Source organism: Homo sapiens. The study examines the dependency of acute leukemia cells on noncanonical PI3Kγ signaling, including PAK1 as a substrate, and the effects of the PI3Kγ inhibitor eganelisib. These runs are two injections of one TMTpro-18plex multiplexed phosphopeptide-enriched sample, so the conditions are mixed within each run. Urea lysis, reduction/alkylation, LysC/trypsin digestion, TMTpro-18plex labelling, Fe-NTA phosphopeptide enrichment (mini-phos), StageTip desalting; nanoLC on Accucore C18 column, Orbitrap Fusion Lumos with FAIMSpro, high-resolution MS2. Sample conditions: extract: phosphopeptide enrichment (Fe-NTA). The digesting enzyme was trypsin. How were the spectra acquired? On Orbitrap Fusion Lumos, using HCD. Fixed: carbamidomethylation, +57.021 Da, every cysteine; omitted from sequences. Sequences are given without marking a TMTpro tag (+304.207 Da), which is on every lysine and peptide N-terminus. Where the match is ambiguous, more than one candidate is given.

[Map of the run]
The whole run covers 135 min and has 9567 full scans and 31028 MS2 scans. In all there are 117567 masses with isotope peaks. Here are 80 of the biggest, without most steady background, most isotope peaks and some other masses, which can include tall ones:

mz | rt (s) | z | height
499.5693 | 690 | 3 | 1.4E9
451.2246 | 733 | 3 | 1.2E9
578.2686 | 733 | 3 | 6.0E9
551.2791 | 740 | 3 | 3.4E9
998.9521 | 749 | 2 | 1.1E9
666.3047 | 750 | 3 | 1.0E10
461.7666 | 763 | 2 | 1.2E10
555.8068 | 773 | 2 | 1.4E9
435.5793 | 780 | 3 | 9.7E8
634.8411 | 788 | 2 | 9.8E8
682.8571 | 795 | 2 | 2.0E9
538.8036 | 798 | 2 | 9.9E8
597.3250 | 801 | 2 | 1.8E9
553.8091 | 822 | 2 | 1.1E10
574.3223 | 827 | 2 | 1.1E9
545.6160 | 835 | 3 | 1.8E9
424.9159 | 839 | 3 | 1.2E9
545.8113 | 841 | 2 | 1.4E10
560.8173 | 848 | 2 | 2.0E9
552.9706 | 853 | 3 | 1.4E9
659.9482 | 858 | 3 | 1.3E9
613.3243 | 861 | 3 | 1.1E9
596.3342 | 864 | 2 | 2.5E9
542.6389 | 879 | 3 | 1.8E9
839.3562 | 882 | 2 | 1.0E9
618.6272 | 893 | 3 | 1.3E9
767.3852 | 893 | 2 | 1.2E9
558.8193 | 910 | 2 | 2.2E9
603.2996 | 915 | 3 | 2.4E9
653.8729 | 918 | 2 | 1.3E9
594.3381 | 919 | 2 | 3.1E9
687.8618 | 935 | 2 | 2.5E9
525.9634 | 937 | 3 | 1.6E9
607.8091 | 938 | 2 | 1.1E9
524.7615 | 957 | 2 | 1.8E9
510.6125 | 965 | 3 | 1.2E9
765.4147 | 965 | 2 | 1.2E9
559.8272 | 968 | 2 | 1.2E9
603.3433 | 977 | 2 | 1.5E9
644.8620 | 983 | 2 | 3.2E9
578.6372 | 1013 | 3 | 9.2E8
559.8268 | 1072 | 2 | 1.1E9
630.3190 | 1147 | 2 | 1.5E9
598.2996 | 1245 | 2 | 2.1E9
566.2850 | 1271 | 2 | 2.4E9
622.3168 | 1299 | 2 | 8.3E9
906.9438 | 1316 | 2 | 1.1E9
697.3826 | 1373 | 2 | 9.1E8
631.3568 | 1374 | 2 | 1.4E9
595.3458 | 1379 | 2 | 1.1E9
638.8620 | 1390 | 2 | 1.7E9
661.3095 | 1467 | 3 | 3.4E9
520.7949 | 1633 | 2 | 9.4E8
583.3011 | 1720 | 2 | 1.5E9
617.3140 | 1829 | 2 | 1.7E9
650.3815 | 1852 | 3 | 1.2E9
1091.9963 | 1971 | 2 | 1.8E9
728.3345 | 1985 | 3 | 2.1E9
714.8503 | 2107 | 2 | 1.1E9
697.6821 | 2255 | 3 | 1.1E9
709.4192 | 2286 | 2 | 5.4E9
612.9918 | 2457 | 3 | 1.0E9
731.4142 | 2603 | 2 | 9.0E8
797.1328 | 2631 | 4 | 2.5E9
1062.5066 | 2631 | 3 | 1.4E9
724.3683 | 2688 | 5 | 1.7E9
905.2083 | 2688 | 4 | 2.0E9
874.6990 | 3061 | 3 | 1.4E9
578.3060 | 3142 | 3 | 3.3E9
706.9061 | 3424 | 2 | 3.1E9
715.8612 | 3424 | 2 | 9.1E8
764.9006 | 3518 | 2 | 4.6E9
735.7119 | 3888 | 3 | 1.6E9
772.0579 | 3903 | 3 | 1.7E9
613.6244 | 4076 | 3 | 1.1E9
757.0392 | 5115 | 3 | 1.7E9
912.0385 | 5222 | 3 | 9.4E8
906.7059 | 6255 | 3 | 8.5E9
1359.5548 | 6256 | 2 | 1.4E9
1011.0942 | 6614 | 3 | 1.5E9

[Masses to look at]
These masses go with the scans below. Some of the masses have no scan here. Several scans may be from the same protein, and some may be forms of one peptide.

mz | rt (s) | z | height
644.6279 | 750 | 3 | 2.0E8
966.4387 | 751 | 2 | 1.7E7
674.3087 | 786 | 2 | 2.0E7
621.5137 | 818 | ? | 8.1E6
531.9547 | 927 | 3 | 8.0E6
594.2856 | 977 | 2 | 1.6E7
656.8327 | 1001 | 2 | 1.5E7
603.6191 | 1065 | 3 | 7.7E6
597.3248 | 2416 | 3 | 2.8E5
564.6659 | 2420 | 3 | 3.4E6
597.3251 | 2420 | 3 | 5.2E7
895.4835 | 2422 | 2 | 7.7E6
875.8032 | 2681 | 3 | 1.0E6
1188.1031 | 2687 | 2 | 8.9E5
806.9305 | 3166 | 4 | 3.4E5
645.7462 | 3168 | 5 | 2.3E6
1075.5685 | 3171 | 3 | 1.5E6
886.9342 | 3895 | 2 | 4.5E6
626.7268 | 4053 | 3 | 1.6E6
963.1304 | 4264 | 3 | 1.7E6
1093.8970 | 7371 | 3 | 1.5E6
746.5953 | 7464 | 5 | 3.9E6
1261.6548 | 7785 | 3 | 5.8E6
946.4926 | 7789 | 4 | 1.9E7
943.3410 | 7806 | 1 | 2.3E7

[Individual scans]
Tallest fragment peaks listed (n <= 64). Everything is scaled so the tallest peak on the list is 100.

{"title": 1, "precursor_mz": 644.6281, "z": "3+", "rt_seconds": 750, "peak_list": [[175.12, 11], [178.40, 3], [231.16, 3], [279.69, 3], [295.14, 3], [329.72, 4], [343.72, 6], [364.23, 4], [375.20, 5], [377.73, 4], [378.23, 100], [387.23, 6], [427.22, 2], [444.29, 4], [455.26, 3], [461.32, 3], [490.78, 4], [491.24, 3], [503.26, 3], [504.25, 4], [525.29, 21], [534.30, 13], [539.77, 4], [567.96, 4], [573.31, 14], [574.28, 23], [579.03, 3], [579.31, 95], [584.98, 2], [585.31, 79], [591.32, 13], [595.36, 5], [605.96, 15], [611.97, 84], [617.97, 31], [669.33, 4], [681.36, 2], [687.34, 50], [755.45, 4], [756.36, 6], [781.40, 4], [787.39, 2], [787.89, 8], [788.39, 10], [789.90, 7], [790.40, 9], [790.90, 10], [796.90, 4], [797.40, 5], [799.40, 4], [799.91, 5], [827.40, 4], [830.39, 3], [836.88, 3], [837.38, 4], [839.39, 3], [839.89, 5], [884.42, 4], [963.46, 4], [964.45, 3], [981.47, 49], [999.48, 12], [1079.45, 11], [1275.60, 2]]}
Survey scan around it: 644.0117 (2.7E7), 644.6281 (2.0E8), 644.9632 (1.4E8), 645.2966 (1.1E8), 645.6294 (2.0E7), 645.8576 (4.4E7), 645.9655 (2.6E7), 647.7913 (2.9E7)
Candidate sequences: {"RPQS[+79.9663]PGAS[+79.9663]PSQAER": "99%"}
Source protein: Msx2-interacting protein (SPEN, Q96T58)
Interpreted peaks:
175.12  y1
231.16  b1(2+)
279.69  b2(2+)
343.72  b3(2+)
375.20  y3
378.23  b4-98(2+)
427.22  b4(2+)
455.26  b6-98(2+)
461.32  b1
490.78  b7-98(2+)
491.24  y10-98(2+)
503.26  y4
504.25  b6(2+)
539.77  b7(2+)
574.28  b8-98(2+)
611.97  prec-98(3+)
669.33  y6-18
687.34  y6
755.45  b4-98
756.36  y7-98
827.40  y8-98
830.39  b13-98(2+)
884.42  y9-98
981.47  y10-98
1079.45  y10

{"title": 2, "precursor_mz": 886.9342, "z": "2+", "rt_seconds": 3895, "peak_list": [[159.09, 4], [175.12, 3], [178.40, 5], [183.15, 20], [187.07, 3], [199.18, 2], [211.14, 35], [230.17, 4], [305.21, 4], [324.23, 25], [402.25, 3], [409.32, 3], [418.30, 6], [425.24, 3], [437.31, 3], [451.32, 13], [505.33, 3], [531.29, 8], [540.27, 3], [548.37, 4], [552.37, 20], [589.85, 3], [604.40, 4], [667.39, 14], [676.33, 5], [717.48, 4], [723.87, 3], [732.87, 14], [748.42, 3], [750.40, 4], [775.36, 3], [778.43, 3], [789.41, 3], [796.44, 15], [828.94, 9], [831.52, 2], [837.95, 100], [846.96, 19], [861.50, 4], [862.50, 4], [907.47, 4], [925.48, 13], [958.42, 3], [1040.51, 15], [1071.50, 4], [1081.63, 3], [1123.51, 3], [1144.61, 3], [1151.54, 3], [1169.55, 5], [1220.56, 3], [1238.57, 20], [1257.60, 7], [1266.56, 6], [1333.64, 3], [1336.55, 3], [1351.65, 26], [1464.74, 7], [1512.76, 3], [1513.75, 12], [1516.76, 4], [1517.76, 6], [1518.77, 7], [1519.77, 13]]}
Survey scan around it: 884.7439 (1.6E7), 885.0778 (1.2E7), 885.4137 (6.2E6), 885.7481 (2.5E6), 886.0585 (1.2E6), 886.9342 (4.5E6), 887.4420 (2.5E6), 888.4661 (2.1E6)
Candidate sequences: {"LSVLNS[+79.9663]EDELNR": "90%"}
Source protein: Msx2-interacting protein (SPEN, Q96T58)
Interpreted peaks:
175.12  y1
305.21  whole tag
402.25  y3
418.30  b1
505.33  b2
531.29  y4
604.40  b3
717.48  b4
775.36  y6
831.52  b5
837.95  prec-98(2+)
958.42  y8-98
1071.50  y9-98
1144.61  b8-98
1257.60  y11-98

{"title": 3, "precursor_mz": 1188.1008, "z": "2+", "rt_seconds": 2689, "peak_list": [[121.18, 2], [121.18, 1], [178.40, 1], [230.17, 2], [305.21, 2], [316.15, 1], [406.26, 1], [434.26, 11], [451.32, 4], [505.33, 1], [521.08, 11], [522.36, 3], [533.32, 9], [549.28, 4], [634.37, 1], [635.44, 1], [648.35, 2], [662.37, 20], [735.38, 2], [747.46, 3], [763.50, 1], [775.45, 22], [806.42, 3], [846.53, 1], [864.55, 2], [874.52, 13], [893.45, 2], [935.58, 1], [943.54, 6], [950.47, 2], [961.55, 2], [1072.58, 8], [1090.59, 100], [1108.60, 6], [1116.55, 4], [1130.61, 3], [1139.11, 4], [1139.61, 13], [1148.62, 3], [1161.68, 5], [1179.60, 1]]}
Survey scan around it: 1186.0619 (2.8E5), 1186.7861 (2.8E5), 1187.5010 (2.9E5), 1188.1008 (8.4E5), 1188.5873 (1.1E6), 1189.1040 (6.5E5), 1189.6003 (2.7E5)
Candidate sequences: {"EDVSASGPS[+79.9663]PEATQLAK": "99%"}
Source protein: Msx2-interacting protein (SPEN, Q96T58)
Interpreted peaks:
305.21  whole tag
406.26  a1
434.26  b1
451.32  y1
505.33  y2-17
522.36  y2
549.28  b2
635.44  y3
648.35  b3
735.38  b4
763.50  y4
806.42  b5
864.55  y5
893.45  b6
935.58  y6
950.47  b7
1116.55  b9-98
1139.11  prec-98(2+)
1161.68  y8
1179.60  prec-17(2+)

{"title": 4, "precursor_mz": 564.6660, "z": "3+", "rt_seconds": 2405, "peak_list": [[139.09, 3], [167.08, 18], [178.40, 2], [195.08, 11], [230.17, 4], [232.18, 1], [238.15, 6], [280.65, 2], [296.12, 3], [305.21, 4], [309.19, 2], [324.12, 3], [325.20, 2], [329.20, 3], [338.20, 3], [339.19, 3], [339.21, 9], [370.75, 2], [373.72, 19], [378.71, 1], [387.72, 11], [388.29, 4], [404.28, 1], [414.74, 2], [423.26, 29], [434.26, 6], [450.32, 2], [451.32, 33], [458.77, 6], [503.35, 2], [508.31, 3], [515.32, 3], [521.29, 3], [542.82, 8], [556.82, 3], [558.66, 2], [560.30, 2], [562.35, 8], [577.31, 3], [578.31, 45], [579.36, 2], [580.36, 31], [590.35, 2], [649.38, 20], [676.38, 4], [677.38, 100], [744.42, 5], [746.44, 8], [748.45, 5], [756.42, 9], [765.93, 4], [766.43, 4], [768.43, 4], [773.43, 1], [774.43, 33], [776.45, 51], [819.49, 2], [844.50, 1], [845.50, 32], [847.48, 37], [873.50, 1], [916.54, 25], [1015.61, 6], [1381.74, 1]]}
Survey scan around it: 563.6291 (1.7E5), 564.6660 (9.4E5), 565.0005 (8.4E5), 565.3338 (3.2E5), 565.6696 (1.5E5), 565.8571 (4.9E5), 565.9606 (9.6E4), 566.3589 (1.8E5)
Candidate sequences: {"ESGVVAVS[-18.0106]PEK": "90%"}
Source protein: Msx2-interacting protein (SPEN, Q96T58)
Interpreted peaks:
139.09  internal S[-18.0106]P-28
167.08  internal S[-18.0106]P
296.12  internal S[-18.0106]PE
305.21  whole tag
339.21  y3(2+)
373.72  y4(2+)
414.74  y5-17(2+)
423.26  y5(2+)
434.26  b1
451.32  y1
458.77  y6(2+)
508.31  y7(2+)
521.29  b2
558.66  prec-18(3+)
560.30  b3-18
562.35  y2-18
578.31  b3
580.36  y2
649.38  a4
677.38  b4
746.44  y4
748.45  a5
776.45  b5
819.49  a6
845.50  y5
847.48  b6
916.54  y6
1015.61  y7

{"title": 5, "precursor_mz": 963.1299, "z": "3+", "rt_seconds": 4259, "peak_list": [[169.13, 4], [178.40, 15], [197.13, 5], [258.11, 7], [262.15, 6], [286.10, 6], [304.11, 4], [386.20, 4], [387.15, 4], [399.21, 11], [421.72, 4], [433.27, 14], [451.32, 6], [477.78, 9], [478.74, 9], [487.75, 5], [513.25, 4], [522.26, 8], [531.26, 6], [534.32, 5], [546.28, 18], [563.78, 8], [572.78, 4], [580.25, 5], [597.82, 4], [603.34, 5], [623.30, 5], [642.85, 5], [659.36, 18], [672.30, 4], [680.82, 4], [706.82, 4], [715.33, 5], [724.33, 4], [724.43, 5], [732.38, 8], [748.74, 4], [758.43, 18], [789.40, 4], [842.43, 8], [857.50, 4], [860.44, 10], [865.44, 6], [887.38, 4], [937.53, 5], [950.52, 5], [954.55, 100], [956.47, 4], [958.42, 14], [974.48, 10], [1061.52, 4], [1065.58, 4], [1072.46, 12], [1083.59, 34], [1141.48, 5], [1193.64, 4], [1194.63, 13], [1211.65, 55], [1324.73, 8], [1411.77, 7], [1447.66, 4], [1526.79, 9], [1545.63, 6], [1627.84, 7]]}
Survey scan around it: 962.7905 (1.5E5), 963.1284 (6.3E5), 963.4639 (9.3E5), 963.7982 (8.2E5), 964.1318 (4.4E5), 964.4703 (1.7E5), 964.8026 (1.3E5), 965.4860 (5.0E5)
Candidate sequences: {"QTS[+79.9663]EGANSTTDSIQEPVVLFHSR": "98%"}
Source protein: Msx2-interacting protein (SPEN, Q96T58)
Interpreted peaks:
169.13  internal PV-28
197.13  internal PV
258.11  internal QE
262.15  y2
286.10  internal TDS-18
304.11  internal TDS
399.21  y3
433.27  b1
477.78  y8(2+)
534.32  b2
546.28  y4
597.82  y10-17(2+)
603.34  b3-98
659.36  y5
732.38  b4-98
758.43  y6
789.40  b5-98
857.50  y7
860.44  b6-98
887.38  b5
937.53  y8-17
954.55  y8
956.47  y17-18(2+)
958.42  b6
974.48  b7-98
1061.52  b8-98
1065.58  y9-18
1072.46  b7
1083.59  y9
1141.48  b8-18
1193.64  y10-18
1194.63  y10-17
1211.65  y10
1324.73  y11
1411.77  y12
1526.79  y13
1545.63  b12-18
1627.84  y14

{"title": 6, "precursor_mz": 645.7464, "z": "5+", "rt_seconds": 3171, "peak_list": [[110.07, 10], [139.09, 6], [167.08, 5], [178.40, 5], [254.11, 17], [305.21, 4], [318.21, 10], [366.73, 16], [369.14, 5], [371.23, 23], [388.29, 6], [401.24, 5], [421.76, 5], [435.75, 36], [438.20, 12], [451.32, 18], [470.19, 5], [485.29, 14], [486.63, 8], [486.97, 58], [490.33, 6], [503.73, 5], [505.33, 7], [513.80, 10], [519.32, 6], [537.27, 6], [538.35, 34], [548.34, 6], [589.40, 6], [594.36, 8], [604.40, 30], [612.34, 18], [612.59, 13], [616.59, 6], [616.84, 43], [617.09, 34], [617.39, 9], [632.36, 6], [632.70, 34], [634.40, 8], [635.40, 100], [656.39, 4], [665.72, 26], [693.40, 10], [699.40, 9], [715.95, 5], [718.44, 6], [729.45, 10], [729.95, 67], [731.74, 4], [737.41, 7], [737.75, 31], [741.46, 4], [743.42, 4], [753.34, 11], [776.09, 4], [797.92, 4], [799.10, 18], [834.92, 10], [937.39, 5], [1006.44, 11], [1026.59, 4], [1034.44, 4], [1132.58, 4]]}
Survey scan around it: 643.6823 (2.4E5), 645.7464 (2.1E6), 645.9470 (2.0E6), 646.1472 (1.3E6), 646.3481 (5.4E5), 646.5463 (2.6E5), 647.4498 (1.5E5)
Candidate sequences: {"SLVHEVGKPPQDVTDDS[+79.9663]PPSK": "95%"}
Source protein: Msx2-interacting protein (SPEN, Q96T58)
Interpreted peaks:
110.07  H immonium
305.21  whole tag
318.21  y3(2+)
366.73  y4(2+)
371.23  b4(2+)
401.24  y5-98(2+)
435.75  b5(2+)
438.20  internal PPQD
451.32  y1
485.29  b6(2+)
486.97  b8(3+)
490.33  internal GK
505.33  b2
513.80  b7(2+)
519.32  b9(3+)
537.27  internal PPQDV
538.35  y2
589.40  internal VGK
594.36  b11(3+)
604.40  b3
617.39  y3-18
632.70  b12(3+)
635.40  y3
665.72  b13(3+)
699.40  b14(3+)
718.44  internal EVGK
729.95  b8(2+)
737.75  b15(3+)
741.46  b4
776.09  b16(3+)
834.92  y13-98(2+)
1026.59  b7
1132.58  y8-98

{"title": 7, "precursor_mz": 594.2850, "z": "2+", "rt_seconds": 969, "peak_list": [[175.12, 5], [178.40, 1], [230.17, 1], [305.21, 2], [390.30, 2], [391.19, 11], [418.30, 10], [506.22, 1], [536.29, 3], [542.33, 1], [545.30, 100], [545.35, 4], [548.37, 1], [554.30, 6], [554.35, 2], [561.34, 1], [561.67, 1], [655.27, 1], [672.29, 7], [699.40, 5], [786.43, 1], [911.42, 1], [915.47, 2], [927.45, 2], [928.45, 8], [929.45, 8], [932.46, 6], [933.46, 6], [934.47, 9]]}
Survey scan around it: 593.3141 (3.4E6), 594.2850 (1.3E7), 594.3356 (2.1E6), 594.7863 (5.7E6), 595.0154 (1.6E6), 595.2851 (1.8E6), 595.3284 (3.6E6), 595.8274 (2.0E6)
Candidate sequences: {"LPS[+79.9663]DSER": "99%"}
Source protein: Msx2-interacting protein (SPEN, Q96T58)
Interpreted peaks:
175.12  y1
305.21  whole tag
390.30  a1
391.19  y3
418.30  b1
506.22  y4
545.30  prec-98(2+)
672.29  y6-98
699.40  b4-98
786.43  b5-98
915.47  b6-98

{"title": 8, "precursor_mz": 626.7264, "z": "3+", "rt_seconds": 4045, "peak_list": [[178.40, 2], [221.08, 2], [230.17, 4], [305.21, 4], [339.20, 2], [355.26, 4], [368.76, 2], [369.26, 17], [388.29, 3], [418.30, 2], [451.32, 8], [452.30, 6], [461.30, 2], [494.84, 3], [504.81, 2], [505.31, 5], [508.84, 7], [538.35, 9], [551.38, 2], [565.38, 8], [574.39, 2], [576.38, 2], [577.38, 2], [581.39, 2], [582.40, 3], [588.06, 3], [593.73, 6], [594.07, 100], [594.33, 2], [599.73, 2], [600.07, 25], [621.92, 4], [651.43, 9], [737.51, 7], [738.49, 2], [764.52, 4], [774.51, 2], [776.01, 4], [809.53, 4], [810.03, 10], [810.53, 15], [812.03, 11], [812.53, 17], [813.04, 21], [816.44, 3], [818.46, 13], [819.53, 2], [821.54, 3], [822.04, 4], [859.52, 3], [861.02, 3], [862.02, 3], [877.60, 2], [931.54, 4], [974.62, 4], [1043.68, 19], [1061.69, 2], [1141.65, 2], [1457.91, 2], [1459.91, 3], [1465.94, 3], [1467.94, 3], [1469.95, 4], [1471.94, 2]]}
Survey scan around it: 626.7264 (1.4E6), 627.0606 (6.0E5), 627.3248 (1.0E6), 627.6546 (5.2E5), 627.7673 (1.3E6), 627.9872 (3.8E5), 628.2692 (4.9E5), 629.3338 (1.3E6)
Candidate sequences: {"KPS[+79.9663]IILSK": "99%"}
Source protein: mRNA-decapping enzyme 1A (DCP1A, Q9NPI6)
Interpreted peaks:
305.21  whole tag
369.26  b1(2+)
451.32  y1
452.30  b3-98(2+)
508.84  b4-98(2+)
538.35  y2
565.38  b5-98(2+)
594.07  prec-98(3+)
621.92  b6-98(2+)
651.43  y3
737.51  b1
764.52  y4
877.60  y5
1043.68  y7-98
1141.65  y7

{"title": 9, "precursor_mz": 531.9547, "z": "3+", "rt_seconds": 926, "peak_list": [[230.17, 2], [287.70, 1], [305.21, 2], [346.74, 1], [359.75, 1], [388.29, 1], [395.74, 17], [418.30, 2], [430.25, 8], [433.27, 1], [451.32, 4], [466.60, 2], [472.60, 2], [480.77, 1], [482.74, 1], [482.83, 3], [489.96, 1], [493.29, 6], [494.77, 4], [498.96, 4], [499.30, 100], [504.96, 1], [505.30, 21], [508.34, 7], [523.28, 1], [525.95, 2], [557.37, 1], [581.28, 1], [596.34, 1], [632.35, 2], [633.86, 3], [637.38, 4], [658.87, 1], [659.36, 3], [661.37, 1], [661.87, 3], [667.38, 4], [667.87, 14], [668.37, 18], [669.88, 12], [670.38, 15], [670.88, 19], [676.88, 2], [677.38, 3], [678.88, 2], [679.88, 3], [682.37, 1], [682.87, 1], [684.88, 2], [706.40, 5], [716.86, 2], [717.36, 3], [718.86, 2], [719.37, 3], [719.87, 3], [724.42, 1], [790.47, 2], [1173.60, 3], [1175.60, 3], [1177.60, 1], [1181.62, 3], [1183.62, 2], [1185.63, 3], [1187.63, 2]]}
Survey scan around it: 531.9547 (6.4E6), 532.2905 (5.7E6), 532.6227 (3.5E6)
Candidate sequences: {"IRTDS[+79.9663]EGK": "95%"}
Source protein: Msx2-interacting protein (SPEN, Q96T58)
Interpreted peaks:
287.70  b2(2+)
305.21  whole tag
395.74  b4(2+)
418.30  b1
430.25  b5-98(2+)
451.32  y1
494.77  b6-98(2+)
499.30  prec-98(3+)
508.34  y2
523.28  b7-98(2+)
525.95  prec-18(3+)
557.37  b2-17
637.38  y3
706.40  y4-98
790.47  b4

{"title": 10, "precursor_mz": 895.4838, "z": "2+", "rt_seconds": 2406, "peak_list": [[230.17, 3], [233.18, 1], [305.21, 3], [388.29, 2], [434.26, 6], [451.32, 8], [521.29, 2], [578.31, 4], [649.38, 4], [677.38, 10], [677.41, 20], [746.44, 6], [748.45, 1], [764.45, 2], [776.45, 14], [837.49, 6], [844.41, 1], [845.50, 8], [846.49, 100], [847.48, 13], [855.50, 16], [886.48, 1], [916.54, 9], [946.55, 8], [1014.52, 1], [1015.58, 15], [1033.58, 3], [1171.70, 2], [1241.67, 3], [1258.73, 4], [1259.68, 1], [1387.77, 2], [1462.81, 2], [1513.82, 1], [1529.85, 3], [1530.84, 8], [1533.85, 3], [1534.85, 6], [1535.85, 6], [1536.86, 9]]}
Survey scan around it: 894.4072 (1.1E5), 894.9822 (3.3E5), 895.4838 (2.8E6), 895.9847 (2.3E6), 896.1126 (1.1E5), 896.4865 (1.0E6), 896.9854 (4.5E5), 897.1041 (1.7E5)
Compared with scan 4, this peptide measures about 97.98 Da heavier. Recurring here: that scan's b1, b2, b3, b4, b5, b6 and y1. Shifted by that mass: that scan's y4 to 844.41, y6 to 1014.52.
Candidate sequences: {"ESGVVAVS[+79.9663]PEK": "99%"}
Source protein: Msx2-interacting protein (SPEN, Q96T58)
Interpreted peaks:
305.21  whole tag
434.26  b1
451.32  y1
521.29  b2
578.31  b3
649.38  a4
677.38  b4
677.41  y3
746.44  y4-98
748.45  a5
776.45  b5
844.41  y4
845.50  y5-98
846.49  prec-98(2+)
847.48  b6
886.48  prec-18(2+)
916.54  y6-98
946.55  b7
1014.52  y6
1015.58  b8-98
1171.70  y9-98
1241.67  b10-98
1258.73  y10-98

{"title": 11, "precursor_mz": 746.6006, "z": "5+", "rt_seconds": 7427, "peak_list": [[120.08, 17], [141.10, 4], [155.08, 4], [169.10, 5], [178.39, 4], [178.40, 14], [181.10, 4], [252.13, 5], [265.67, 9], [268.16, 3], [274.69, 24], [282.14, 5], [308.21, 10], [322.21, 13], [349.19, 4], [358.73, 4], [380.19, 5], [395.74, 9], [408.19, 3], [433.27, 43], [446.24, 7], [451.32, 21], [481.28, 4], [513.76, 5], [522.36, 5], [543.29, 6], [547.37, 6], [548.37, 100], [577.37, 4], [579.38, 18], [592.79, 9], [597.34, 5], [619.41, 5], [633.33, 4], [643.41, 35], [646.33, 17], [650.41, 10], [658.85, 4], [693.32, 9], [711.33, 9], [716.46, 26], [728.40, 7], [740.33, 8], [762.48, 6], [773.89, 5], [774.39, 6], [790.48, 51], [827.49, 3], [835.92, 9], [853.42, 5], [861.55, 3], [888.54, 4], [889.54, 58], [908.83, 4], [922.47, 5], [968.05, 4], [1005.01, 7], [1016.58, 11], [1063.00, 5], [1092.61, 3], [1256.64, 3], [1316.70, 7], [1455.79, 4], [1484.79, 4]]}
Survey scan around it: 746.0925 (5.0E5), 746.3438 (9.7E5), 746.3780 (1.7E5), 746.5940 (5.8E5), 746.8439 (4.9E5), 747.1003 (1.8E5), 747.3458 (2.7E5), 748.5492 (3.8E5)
Candidate sequences: {"QPLFVPTTSGPST[+79.9663]PPGLVLPHTEFQPAPK": "35%", "QPLFVPTTS[+79.9663]GPSTPPGLVLPHTEFQPAPK": "20%", "QPLFVPTTSGPS[+79.9663]TPPGLVLPHTEFQPAPK": "10%", "QPLFVPTT[+79.9663]SGPSTPPGLVLPHTEFQPAPK": "10%"}
Localization is not certain.
Source protein: Msx2-interacting protein (SPEN, Q96T58), if the peptide is right
Interpreted peaks for the first candidate:
120.08  F immonium
141.10  internal PA-28
155.08  internal GP
169.10  internal PA
252.13  internal PPG
268.16  internal PGL
274.69  y2(2+)
358.73  y4(2+)
433.27  b1
451.32  y1
548.37  y2
577.37  internal PPGLVL
619.41  y3
643.41  b3
716.46  y4
728.40  y10(2+)
740.33  internal PHTEFQ
762.48  a4
790.48  b4
827.49  y5-17
861.55  a5
889.54  b5
968.05  y15(2+)
1016.58  y16(2+)
1455.79  y10

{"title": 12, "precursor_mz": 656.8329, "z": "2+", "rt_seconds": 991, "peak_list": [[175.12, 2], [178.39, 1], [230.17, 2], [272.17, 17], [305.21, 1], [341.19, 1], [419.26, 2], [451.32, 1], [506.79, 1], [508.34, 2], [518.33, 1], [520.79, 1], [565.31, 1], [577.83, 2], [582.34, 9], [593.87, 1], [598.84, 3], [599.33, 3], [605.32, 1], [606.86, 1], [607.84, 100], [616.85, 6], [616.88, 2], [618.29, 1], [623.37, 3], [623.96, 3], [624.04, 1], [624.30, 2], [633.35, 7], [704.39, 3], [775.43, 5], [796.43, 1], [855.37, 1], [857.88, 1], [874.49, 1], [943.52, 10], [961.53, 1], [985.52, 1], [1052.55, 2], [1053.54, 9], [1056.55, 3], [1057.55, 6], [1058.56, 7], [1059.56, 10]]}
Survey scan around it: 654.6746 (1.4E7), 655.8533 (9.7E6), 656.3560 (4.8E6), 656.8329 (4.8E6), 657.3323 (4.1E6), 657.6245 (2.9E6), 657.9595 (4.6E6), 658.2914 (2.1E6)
Candidate sequences: {"NVDAAVS[+79.9663]PR": "99%"}
Source protein: Msx2-interacting protein (SPEN, Q96T58)
Interpreted peaks:
175.12  y1
272.17  y2
305.21  whole tag
341.19  y3-98
419.26  b1
518.33  b2
582.34  y6-98
607.84  prec-98(2+)
633.35  b3
704.39  b4
775.43  b5
796.43  y8-98
874.49  b6
943.52  b7-98

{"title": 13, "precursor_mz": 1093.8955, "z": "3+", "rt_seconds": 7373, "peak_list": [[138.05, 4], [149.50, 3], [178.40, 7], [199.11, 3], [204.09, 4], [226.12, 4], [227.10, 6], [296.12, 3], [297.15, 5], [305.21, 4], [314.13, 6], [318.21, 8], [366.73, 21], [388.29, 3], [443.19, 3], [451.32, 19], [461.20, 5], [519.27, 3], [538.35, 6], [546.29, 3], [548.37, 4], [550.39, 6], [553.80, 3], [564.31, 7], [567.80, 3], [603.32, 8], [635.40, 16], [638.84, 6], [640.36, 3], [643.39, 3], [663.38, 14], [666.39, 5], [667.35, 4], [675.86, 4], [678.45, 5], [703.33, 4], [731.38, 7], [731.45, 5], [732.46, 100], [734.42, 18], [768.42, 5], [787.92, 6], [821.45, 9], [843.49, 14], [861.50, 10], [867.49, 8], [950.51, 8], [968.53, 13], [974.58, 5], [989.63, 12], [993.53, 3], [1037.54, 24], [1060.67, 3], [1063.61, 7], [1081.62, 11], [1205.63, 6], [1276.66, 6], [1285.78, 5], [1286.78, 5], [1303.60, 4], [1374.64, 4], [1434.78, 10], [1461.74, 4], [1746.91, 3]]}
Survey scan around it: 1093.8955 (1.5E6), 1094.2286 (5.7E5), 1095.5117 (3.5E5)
Candidate sequences: {"GAMVASFS[+79.9663]PAAGQLATPESFIEPPSK picked at isotope +1": "99%"}
Source protein: mRNA-decapping enzyme 1A (DCP1A, Q9NPI6)
Interpreted peaks:
199.11  internal TP
227.10  internal PE
296.12  internal PES-18
297.15  internal PAAG
305.21  whole tag
314.13  internal PES
318.21  y3(2+)
366.73  y4(2+)
451.32  y1
461.20  internal PESF
538.35  y2
564.31  b3
635.40  y3
663.38  b4
703.33  internal PESFIE
732.46  y4
734.42  b5
768.42  y11(2+)
821.45  b6
843.49  y5-18
861.50  y5
950.51  b7-18
974.58  y6
1037.54  b8-98
1205.63  b10-98
1276.66  b11-98
1303.60  b10
1374.64  b11
1434.78  y10
1461.74  b13-98
1746.91  b16-98

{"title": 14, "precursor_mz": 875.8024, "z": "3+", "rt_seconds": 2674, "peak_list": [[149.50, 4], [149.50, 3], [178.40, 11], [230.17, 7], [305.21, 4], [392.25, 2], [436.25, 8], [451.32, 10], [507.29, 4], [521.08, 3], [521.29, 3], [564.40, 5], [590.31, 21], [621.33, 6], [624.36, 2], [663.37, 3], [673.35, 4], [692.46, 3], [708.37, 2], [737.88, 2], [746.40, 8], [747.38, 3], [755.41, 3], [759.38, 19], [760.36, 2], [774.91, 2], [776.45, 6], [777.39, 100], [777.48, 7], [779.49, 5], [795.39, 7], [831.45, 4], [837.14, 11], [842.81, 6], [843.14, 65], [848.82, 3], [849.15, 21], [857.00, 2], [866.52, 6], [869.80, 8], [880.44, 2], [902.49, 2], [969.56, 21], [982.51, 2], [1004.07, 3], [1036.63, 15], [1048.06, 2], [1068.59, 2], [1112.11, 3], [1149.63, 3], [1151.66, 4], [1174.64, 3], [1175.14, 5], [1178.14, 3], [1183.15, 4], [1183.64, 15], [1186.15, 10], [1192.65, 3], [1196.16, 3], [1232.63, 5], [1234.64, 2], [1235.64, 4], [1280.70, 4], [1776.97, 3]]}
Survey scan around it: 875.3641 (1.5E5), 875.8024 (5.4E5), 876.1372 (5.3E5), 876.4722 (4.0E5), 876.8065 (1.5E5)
Candidate sequences: {"SES[+79.9663]PQKEDGLSSQLK": "99%"}
Source protein: Msx2-interacting protein (SPEN, Q96T58)
Interpreted peaks:
305.21  whole tag
392.25  b1
451.32  y1
521.29  b2
564.40  y2
590.31  b3-98
624.36  b6-98(2+)
673.35  b6(2+)
692.46  y3
737.88  b7(2+)
746.40  b8-98(2+)
774.91  b9-98(2+)
779.49  y4
795.39  b8(2+)
831.45  b10-98(2+)
843.14  prec-98(3+)
857.00  y10(2+)
866.52  y5
869.80  prec-18(3+)
880.44  b10(2+)
902.49  internal PQKED
969.56  y12(2+)
982.51  b13-98(2+)
1004.07  y13-98(2+)
1036.63  y7
1068.59  y14-98(2+)
1151.66  y8
1280.70  y9

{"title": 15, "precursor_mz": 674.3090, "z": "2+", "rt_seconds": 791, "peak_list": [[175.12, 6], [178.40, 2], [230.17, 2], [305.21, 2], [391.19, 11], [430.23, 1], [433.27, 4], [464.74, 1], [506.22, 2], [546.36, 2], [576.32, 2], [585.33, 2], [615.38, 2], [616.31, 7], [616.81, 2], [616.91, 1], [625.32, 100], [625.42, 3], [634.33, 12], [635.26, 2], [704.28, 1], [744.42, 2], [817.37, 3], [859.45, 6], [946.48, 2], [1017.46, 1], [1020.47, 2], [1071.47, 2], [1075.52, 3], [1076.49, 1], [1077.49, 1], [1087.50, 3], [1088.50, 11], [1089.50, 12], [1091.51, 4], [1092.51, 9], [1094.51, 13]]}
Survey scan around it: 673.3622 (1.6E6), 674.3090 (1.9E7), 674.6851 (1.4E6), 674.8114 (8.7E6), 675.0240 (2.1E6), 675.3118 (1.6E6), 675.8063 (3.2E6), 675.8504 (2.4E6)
Candidate sequences: {"QIS[+79.9663]EDSER": "99%"}
Source protein: Msx2-interacting protein (SPEN, Q96T58)
Interpreted peaks:
175.12  y1
305.21  whole tag
391.19  y3
433.27  b1
506.22  y4
546.36  b2
615.38  b3-98
625.32  prec-98(2+)
635.26  y5
704.28  y6-98
744.42  b4-98
817.37  y7-98
859.45  b5-98
946.48  b6-98
1075.52  b7-98

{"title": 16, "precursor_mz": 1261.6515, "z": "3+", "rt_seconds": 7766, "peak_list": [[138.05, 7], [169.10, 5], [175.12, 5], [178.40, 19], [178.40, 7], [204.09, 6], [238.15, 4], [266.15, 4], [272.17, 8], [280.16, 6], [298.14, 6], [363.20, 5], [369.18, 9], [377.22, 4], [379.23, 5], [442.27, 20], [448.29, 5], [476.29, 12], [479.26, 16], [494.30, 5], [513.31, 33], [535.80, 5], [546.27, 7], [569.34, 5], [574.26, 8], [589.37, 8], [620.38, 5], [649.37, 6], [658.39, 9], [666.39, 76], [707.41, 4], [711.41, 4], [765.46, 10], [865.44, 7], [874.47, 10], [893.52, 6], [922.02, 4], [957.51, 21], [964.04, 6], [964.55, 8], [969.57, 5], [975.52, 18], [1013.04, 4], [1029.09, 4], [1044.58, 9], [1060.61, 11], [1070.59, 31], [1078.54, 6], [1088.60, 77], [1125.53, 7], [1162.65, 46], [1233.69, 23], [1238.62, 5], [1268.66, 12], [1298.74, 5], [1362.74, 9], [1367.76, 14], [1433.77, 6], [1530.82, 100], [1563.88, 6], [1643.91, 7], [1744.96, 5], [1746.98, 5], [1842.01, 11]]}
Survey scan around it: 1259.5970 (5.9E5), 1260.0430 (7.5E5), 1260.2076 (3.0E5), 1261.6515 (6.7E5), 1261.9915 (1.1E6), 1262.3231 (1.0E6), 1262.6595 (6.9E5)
Candidate sequences: {"HAPTYTIPLS[+79.9663]PVLS[+79.9663]PTLPAEAPTAQVPPSLPR": "99%"}
Source protein: mRNA-decapping enzyme 1A (DCP1A, Q9NPI6)
Interpreted peaks:
169.10  internal AP
175.12  y1
272.17  y2
298.14  internal PAE
369.18  internal PAEA
442.27  b1
479.26  b6-18(2+)
513.31  b2
535.80  b7-18(2+)
569.34  y5
574.26  internal PLS[+79.9663]PV
649.37  y6-17
666.39  y6
711.41  b4
765.46  y7
874.47  b5
893.52  y8
957.51  b6-18
964.55  y9
975.52  b6
1060.61  a7
1070.59  b7-18
1088.60  b7
1162.65  y11
1233.69  y12
1298.74  b9
1362.74  y13
1367.76  b10-98
1433.77  y14
1530.82  y15
1563.88  b12-98
1643.91  y16
1744.96  y17
1842.01  y18

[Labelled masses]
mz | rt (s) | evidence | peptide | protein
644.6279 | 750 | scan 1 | RPQS[+79.9663]PGAS[+79.9663]PSQAER | SPEN
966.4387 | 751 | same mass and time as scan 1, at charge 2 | RPQS[+79.9663]PGAS[+79.9663]PSQAER | SPEN
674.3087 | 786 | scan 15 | QIS[+79.9663]EDSER | SPEN
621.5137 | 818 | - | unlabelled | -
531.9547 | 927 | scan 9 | IRTDS[+79.9663]EGK | SPEN
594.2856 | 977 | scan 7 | LPS[+79.9663]DSER | SPEN
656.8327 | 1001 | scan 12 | NVDAAVS[+79.9663]PR | SPEN
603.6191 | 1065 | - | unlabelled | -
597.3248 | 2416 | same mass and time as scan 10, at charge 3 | ESGVVAVS[+79.9663]PEK | SPEN
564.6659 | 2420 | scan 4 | ESGVVAVS[-18.0106]PEK | SPEN
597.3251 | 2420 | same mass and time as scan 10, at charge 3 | ESGVVAVS[+79.9663]PEK | SPEN
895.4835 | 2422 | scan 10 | ESGVVAVS[+79.9663]PEK | SPEN
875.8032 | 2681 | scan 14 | SES[+79.9663]PQKEDGLSSQLK | SPEN
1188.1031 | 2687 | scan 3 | EDVSASGPS[+79.9663]PEATQLAK | SPEN
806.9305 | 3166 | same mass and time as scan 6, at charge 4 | SLVHEVGKPPQDVTDDS[+79.9663]PPSK | SPEN
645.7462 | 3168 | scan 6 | SLVHEVGKPPQDVTDDS[+79.9663]PPSK | SPEN
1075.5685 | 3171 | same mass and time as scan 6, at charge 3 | SLVHEVGKPPQDVTDDS[+79.9663]PPSK | SPEN
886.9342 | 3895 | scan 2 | LSVLNS[+79.9663]EDELNR | SPEN
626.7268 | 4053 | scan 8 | KPS[+79.9663]IILSK | DCP1A
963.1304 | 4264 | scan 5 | QTS[+79.9663]EGANSTTDSIQEPVVLFHSR | SPEN
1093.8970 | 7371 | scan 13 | GAMVASFS[+79.9663]PAAGQLATPESFIEPPSK picked at isotope +1 | DCP1A
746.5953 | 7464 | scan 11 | QPLFVPTTSGPST[+79.9663]PPGLVLPHTEFQPAPK (only a guess) | SPEN, if the peptide is right
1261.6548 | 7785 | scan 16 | HAPTYTIPLS[+79.9663]PVLS[+79.9663]PTLPAEAPTAQVPPSLPR | DCP1A
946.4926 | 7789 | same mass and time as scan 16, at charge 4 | HAPTYTIPLS[+79.9663]PVLS[+79.9663]PTLPAEAPTAQVPPSLPR | DCP1A
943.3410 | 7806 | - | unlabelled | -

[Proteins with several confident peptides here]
- Scans 1, 2, 3, 4, 5, 6, 7, 9, 10, 12, 14 and 15: 11 peptides of Msx2-interacting protein (SPEN, Q96T58). These scans cover residues 733-753, 1206-1226, 1250-1257, 1328-1339, 1500-1507, 1564-1586, 2095-2103, 2113-2138 and 2151-2167 of its 3664 residues. Scan 11 may belong here too.
- Scans 8, 13 and 16: 3 peptides of mRNA-decapping enzyme 1A (DCP1A, Q9NPI6). These scans cover residues 306-337, 415-440 and 537-544 of its 582 residues.